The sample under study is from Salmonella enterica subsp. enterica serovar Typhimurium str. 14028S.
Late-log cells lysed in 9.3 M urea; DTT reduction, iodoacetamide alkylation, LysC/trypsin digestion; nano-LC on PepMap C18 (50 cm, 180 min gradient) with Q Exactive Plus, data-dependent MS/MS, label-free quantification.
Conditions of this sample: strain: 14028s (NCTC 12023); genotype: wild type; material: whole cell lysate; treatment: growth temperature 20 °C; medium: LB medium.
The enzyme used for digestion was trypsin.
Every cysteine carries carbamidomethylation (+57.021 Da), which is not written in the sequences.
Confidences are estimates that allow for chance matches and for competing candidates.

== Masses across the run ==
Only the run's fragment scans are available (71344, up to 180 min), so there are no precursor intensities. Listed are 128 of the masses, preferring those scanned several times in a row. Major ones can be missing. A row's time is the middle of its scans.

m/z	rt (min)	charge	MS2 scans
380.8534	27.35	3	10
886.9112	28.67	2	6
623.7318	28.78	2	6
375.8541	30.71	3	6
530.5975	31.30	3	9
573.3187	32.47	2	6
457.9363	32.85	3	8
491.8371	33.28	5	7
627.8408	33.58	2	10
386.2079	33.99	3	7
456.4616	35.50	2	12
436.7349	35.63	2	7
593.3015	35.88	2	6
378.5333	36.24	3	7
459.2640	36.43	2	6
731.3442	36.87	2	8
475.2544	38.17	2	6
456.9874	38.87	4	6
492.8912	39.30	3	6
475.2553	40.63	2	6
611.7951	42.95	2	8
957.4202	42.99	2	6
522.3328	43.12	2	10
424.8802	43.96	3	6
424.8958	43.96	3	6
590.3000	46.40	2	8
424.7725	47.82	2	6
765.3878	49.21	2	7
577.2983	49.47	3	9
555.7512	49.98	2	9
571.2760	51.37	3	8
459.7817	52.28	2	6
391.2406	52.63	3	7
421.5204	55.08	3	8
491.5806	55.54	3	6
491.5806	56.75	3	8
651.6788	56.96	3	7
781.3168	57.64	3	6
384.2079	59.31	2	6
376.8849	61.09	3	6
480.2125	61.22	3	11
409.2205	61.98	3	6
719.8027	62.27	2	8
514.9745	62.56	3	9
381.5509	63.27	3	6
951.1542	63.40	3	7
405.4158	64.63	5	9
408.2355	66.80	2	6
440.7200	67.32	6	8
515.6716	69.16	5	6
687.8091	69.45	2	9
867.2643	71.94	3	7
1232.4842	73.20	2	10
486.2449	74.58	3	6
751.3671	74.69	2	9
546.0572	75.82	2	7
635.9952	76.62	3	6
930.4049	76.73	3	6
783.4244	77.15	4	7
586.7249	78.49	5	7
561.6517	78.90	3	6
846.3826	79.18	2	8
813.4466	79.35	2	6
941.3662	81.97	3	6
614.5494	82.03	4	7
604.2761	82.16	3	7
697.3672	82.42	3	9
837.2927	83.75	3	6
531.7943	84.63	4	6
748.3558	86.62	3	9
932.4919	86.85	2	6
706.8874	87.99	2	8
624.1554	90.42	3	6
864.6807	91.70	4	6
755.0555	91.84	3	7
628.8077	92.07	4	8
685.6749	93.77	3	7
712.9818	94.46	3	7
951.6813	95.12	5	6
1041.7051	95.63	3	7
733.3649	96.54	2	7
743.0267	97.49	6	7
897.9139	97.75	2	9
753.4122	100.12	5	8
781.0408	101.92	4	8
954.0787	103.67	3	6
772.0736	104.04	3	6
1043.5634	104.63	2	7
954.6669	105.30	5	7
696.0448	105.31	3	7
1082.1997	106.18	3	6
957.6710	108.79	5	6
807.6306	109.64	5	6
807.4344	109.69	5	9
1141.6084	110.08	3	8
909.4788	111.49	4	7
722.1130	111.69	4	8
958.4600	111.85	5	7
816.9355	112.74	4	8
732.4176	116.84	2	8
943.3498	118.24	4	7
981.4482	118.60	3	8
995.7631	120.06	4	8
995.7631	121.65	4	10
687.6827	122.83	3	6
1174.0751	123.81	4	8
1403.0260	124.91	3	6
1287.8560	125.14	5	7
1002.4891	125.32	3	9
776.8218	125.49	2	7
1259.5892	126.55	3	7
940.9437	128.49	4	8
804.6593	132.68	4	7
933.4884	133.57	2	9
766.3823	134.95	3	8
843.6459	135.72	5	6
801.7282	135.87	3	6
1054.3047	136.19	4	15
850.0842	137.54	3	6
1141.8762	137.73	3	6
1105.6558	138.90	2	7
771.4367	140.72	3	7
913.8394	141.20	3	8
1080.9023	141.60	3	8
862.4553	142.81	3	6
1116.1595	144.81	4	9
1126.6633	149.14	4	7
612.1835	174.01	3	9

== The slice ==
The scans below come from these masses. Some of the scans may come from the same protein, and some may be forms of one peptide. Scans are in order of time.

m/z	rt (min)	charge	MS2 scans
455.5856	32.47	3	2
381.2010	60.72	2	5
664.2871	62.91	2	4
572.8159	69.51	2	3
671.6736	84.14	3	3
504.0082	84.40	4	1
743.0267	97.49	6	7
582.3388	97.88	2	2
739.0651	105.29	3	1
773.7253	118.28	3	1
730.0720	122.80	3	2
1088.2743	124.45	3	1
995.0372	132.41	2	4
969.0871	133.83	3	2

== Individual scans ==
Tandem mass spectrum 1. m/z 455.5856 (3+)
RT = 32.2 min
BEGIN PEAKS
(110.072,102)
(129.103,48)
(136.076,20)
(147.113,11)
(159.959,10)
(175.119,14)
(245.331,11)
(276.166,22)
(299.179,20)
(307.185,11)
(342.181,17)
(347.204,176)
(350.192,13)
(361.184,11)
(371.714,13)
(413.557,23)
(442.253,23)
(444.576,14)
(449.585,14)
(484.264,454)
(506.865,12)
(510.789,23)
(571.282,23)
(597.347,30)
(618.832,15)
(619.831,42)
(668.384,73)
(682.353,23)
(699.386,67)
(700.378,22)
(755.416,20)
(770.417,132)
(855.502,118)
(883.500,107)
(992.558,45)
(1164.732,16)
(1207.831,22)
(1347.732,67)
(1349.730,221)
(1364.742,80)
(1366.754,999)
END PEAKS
Candidate peptides: no confident match
Part of the spectrum fits: KARVEDALHATR, charge 3, m/z 456.26; its peaks: 175.119 is y1, 276.166 is y2, 347.204 is y3, 484.264 is y4, 597.347 is y5, 668.384 is y6, 770.417 is b7, 883.500 is b8

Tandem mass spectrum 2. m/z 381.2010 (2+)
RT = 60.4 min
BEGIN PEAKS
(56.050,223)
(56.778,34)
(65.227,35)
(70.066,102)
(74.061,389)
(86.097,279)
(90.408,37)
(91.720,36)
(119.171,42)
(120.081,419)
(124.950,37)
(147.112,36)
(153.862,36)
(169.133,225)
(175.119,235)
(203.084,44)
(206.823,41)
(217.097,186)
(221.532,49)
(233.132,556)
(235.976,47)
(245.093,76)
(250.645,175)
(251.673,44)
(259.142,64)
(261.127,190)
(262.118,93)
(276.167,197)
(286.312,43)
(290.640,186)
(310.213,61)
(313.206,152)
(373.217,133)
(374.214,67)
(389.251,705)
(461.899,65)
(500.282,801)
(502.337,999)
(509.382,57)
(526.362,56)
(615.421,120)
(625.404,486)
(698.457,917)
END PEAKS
Candidate peptides: unidentified

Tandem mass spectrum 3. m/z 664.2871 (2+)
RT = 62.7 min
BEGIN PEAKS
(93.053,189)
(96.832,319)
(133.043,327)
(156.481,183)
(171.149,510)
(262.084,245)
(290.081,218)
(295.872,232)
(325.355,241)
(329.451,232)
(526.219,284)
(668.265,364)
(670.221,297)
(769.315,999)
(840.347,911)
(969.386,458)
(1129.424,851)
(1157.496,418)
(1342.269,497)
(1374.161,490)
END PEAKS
Candidate peptides:
* VVCEATMMCAR [0.99]
From: 3-hydroxyacyl-[acyl-carrier-protein] dehydratase FabZ (fabZ, P0A1H9)
Ion assignments: 133.043 is Imm-C(cam), 171.149 is a2, 262.084 is internal-CE-CO, 290.081 is internal-CE, 668.265 is y5, 769.315 is y6, 840.347 is y7, 969.386 is y8, 1129.424 is y9

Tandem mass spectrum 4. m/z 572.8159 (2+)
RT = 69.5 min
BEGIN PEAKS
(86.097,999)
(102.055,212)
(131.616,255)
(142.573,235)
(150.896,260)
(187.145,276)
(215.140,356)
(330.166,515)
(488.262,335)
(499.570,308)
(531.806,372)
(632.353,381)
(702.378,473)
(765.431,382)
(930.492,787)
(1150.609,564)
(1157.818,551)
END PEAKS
Candidate peptides:
* ITDIITPSER [0.50]
From: Flagellar motor switch protein FliN (fliN, P26419), if the peptide is right
Ion assignments: 86.097 is Imm-L/I, 102.055 is Imm-E, 187.145 is a2, 215.140 is b2, 330.166 is b3, 702.378 is y6, 930.492 is y8

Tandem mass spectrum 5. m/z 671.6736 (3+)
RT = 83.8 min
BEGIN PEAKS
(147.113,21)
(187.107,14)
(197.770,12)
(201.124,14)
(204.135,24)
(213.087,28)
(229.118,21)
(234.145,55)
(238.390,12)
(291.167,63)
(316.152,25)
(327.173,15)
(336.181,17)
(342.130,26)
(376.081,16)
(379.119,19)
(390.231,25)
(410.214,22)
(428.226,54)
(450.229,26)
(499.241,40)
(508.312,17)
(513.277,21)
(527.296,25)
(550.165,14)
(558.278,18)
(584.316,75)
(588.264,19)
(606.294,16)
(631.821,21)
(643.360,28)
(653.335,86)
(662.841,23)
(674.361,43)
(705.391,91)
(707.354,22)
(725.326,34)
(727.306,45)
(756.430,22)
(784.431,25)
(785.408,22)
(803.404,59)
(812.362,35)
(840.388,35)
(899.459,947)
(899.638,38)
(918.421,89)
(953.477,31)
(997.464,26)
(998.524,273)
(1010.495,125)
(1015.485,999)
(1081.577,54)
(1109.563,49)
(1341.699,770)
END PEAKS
Candidate peptides:
* RGIEGASLDVPDEFVHSGK [0.99]
From: Cyclic di-GMP-binding protein YajQ (yajQ, Q8ZRC9)
Ion assignments: 147.113 is y1, 187.107 is y2-NH3, 201.124 is internal-SL, 204.135 is y2, 213.087 is internal-PD, 229.118 is internal-LD, 291.167 is y3, 316.152 is internal-SLD, 327.173 is b7-H2O^2, 336.181 is b7^2, 342.130 is internal-PDE, 410.214 is y4-H2O, 428.226 is y4, 450.229 is b9^2, 499.241 is y9-H2O^2, 513.277 is b5, 527.296 is y5, 584.316 is b6, 588.264 is internal-PDEFV, 606.294 is y11-H2O^2, 653.335 is b7-H2O, 674.361 is y6, 725.326 is internal-PDEFVH, 784.431 is b8, 803.404 is y7, 899.459 is b9, 997.464 is y9-H2O, 998.524 is b10, 1015.485 is y9

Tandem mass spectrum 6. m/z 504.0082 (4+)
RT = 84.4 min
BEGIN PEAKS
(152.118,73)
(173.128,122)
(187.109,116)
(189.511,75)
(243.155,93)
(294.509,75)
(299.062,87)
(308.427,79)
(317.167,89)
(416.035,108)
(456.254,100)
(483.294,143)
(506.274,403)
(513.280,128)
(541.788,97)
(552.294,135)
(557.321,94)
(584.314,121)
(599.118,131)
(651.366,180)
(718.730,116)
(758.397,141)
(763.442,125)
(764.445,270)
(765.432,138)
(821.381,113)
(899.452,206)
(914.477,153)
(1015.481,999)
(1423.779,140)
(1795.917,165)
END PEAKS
Same neutral mass as scan 5, at another charge. The peaks in common include scan 5's b5, b6, b9 and y9.
Candidate peptides:
* RGIEGASLDVPDEFVHSGK [0.90]
From: Cyclic di-GMP-binding protein YajQ (yajQ, Q8ZRC9)
Ion assignments: 187.109 is y2-NH3, 456.254 is b4, 513.280 is b5, 584.314 is b6, 899.452 is b9, 1015.481 is y9

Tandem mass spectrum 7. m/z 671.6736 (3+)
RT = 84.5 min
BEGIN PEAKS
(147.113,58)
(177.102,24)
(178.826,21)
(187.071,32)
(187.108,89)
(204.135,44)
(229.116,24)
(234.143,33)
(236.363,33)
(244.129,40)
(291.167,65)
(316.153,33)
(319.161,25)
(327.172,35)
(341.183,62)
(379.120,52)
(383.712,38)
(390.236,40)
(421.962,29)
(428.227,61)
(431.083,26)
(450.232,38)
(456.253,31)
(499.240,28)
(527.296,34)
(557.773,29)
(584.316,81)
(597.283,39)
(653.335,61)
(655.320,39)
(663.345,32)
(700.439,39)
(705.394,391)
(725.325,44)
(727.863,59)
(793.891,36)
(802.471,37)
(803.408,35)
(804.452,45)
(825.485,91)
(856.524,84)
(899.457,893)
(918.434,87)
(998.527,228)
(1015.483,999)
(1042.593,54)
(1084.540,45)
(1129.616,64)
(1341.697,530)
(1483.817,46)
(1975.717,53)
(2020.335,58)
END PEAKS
Same precursor as scan 5. Shared peaks include scan 5's b10, y1, y2, y3, y4, y5, y7 and y9.
Candidate peptides:
* RGIEGASLDVPDEFVHSGK [0.99]
From: Cyclic di-GMP-binding protein YajQ (yajQ, Q8ZRC9)
Ion assignments: 147.113 is y1, 187.071 is internal-EG, 187.108 is y2-NH3, 204.135 is y2, 229.116 is internal-LD, 291.167 is y3, 316.153 is internal-SLD, 327.172 is b7-H2O^2, 383.712 is b8-H2O^2, 428.227 is y4, 450.232 is b9^2, 456.253 is b4, 499.240 is y9-H2O^2, 527.296 is y5, 557.773 is y10^2, 584.316 is b6, 653.335 is b7-H2O, 725.325 is internal-PDEFVH, 803.408 is y7, 899.457 is b9, 918.434 is y8, 998.527 is b10, 1015.483 is y9

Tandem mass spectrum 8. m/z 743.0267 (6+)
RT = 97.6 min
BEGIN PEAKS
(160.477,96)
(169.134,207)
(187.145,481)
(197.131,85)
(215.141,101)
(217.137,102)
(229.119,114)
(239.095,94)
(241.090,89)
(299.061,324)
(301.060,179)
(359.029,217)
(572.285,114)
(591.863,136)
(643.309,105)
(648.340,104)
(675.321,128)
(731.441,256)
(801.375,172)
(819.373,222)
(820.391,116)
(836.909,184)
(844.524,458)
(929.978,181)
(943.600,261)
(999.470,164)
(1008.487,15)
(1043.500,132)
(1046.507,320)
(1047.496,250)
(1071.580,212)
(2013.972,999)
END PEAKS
Candidate peptides: no reliable match

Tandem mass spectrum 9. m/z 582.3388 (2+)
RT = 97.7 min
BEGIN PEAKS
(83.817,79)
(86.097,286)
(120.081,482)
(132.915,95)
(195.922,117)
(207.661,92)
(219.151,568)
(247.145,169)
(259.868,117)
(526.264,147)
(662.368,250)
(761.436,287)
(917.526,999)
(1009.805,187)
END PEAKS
Candidate peptides:
* FVGVVSIDSLK [0.90]
From: Glycine betaine/proline betaine transport system ATP-binding protein ProV (proV, P17328)
Ion assignments: 86.097 is Imm-L/I, 120.081 is Imm-F, 219.151 is a2, 247.145 is b2, 662.368 is y6, 761.436 is y7, 917.526 is y9

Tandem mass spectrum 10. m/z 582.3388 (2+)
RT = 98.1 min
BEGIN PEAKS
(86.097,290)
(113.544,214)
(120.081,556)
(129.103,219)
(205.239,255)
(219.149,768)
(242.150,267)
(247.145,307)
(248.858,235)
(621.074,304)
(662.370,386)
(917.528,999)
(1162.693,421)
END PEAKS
The same precursor as scan 9 and at about the same time. The peaks in common include that scan's b2, y6 and y9.
Candidate peptides:
* FVGVVSIDSLK [0.60]
From: Glycine betaine/proline betaine transport system ATP-binding protein ProV (proV, P17328), if the peptide is right
Ion assignments: 86.097 is Imm-L/I, 120.081 is Imm-F, 129.103 is y1-H2O, 219.149 is a2, 247.145 is b2, 662.370 is y6, 917.528 is y9

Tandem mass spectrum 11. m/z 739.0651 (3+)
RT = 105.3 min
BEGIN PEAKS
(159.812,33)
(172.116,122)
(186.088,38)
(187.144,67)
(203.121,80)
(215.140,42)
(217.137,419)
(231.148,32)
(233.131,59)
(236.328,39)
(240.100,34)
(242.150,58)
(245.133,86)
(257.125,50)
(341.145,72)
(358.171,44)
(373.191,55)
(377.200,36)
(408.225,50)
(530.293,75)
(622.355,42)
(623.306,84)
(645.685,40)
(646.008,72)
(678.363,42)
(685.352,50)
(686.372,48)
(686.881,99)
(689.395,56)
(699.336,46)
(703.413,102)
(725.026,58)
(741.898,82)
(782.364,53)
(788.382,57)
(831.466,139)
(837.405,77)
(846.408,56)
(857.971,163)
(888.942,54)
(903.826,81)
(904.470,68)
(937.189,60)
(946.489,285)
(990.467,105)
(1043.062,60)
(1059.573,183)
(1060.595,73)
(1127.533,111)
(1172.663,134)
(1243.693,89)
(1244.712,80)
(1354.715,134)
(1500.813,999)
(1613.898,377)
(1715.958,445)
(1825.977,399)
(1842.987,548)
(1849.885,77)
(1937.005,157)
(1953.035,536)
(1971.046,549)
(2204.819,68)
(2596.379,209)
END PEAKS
Candidate peptides:
* MLQQTIEQALLDQGRITEK [0.99]
From: Cell division protein ZapA (zapA, Q7CPU9)
Ion assignments: 186.088 is internal-QG, 187.144 is internal-TI-CO, 215.140 is internal-TI, 217.137 is a2, 242.150 is internal-LQ, 245.133 is b2, 257.125 is internal-QQ, 358.171 is internal-QQT, 373.191 is b3, 377.200 is y3, 530.293 is y9^2, 622.355 is y11^2, 686.372 is y12^2, 703.413 is y6, 741.898 is y13-H2O^2, 831.466 is y7, 857.971 is y15^2, 946.489 is y8, 1059.573 is y9, 1172.663 is y10, 1243.693 is y11, 1354.715 is y12-NH3, 1500.813 is y13, 1613.898 is y14, 1825.977 is y16-NH3, 1842.987 is y16, 1953.035 is y17-H2O, 1971.046 is y17

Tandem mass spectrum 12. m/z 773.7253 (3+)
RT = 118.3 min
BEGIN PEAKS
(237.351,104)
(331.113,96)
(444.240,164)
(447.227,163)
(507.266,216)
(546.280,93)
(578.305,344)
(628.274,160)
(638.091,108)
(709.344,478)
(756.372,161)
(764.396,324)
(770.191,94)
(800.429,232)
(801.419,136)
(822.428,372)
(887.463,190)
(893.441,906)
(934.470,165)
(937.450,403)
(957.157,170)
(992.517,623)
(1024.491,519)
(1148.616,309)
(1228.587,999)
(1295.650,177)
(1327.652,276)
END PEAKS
Candidate peptides:
* ATAHLGNVEVVGFSDLMANFAR [0.99]
From: Phosphopantetheine adenylyltransferase (coaD, Q8ZL48)
Ion assignments: 447.227 is b9^2, 507.266 is y4, 578.305 is y5, 709.344 is y6, 764.396 is b8, 822.428 is y7, 893.441 is b9, 937.450 is y8, 992.517 is b10, 1024.491 is y9, 1148.616 is b12, 1228.587 is y11, 1295.650 is b13, 1327.652 is y12

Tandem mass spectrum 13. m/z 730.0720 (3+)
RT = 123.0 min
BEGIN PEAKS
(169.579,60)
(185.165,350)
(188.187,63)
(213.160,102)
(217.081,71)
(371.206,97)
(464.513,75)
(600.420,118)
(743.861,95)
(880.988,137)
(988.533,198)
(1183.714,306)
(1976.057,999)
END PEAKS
Candidate peptides:
* VLSESDFQVNQLLDILRAK [0.60]
From: Cyclic di-GMP-binding protein YajQ (yajQ, Q8ZRC9), if the peptide is right
Ion assignments: 185.165 is a2, 213.160 is b2, 217.081 is internal-SE, 600.420 is y5, 988.533 is y17^2, 1183.714 is y10, 1976.057 is y17

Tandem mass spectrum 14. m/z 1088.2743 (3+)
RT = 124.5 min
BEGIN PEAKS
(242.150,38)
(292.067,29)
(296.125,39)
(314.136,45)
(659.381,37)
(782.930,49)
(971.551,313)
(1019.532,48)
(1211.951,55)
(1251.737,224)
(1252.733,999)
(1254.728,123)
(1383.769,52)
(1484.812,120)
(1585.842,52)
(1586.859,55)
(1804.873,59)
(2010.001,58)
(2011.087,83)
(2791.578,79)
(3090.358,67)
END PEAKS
Candidate peptides:
* IQPLRITASGTLPDTLTTMPALPSLEGLTVR [0.90]
From: Multicopper oxidase CueO (cueO, Q8ZRS2)
Ion assignments: 242.150 is b2, 296.125 is internal-PDT-H2O, 314.136 is internal-PDT, 782.930 is b15^2, 971.551 is y9, 1251.737 is b12, 1252.733 is y12, 1383.769 is y13, 1484.812 is y14, 1585.842 is y15, 1586.859 is y15+i, 2011.087 is b19

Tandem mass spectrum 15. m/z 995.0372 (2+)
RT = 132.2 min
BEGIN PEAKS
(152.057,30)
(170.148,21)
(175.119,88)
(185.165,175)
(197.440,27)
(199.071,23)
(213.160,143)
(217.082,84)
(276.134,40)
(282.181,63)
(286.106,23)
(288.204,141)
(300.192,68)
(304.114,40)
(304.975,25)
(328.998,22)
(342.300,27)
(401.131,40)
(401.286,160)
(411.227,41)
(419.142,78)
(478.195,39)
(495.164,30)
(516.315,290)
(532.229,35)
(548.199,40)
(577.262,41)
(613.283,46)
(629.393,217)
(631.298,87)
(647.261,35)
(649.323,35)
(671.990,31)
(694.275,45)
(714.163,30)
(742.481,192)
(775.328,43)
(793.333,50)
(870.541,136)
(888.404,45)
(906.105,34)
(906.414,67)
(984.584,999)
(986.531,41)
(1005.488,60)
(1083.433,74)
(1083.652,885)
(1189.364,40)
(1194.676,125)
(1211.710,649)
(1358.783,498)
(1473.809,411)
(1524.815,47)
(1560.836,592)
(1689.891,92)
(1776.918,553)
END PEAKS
Candidate peptides:
* VLSESDFQVNQLLDILR [0.99]
From: Cyclic di-GMP-binding protein YajQ (yajQ, Q8ZRC9)
Ion assignments: 175.119 is y1, 185.165 is a2, 199.071 is internal-SE-H2O, 213.160 is b2, 217.082 is internal-SE, 276.134 is internal-FQ, 282.181 is b3-H2O, 286.106 is internal-SES-H2O, 288.204 is y2, 300.192 is b3, 304.114 is internal-SES, 401.286 is y3, 411.227 is b4-H2O, 419.142 is internal-SESD, 478.195 is internal-SDFQ, 516.315 is y4, 613.283 is b6-H2O, 629.393 is y5, 631.298 is b6, 742.481 is y6, 870.541 is y7, 888.404 is b8-H2O, 906.414 is b8, 984.584 is y8, 986.531 is prec-NH3^2, 1005.488 is b9, 1083.652 is y9, 1194.676 is y10-NH3, 1211.710 is y10, 1358.783 is y11, 1473.809 is y12, 1560.836 is y13, 1689.891 is y14, 1776.918 is y15

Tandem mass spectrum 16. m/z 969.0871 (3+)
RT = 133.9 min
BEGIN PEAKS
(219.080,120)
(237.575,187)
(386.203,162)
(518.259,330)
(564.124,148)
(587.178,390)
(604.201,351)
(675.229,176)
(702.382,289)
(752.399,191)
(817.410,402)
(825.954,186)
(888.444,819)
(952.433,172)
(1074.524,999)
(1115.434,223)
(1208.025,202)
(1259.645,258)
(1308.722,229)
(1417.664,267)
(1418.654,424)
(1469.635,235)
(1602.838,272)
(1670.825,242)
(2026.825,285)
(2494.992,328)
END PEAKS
Candidate peptides:
* [+42.0106]-SDMNNPSDENTGALDDLWADALNEQK [0.90]
From: Flagellar motor switch protein FliN (fliN, P26419)
Ion assignments: 386.203 is y3-H2O, 518.259 is y4, 587.178 is b5-NH3, 604.201 is b5, 702.382 is y6, 817.410 is y7, 888.444 is y8, 1074.524 is y9, 1417.664 is y12

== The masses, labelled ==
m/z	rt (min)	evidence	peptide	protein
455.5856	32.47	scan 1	unknown	-
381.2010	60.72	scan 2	unknown	-
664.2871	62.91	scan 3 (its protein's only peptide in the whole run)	VVCEATMMCAR	fabZ (rests on one peptide)
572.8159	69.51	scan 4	ITDIITPSER (uncertain)	fliN, if the peptide is right
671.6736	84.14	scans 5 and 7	RGIEGASLDVPDEFVHSGK	yajQ
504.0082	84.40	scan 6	RGIEGASLDVPDEFVHSGK	yajQ
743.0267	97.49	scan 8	unknown	-
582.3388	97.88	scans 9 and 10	FVGVVSIDSLK	proV
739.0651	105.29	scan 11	MLQQTIEQALLDQGRITEK	zapA
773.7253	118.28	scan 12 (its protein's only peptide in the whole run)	ATAHLGNVEVVGFSDLMANFAR	coaD (rests on one peptide)
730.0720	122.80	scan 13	VLSESDFQVNQLLDILRAK (uncertain)	yajQ, if the peptide is right
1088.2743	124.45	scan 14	IQPLRITASGTLPDTLTTMPALPSLEGLTVR	cueO
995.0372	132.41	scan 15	VLSESDFQVNQLLDILR	yajQ
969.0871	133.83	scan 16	[+42.0106]-SDMNNPSDENTGALDDLWADALNEQK	fliN

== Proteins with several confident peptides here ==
- Scans 5, 6, 7 and 15: 2 peptides of Cyclic di-GMP-binding protein YajQ (yajQ, Q8ZRC9). These scans cover residues 50-66 and 72-90 of its 163 residues. Scan 13 may belong here too.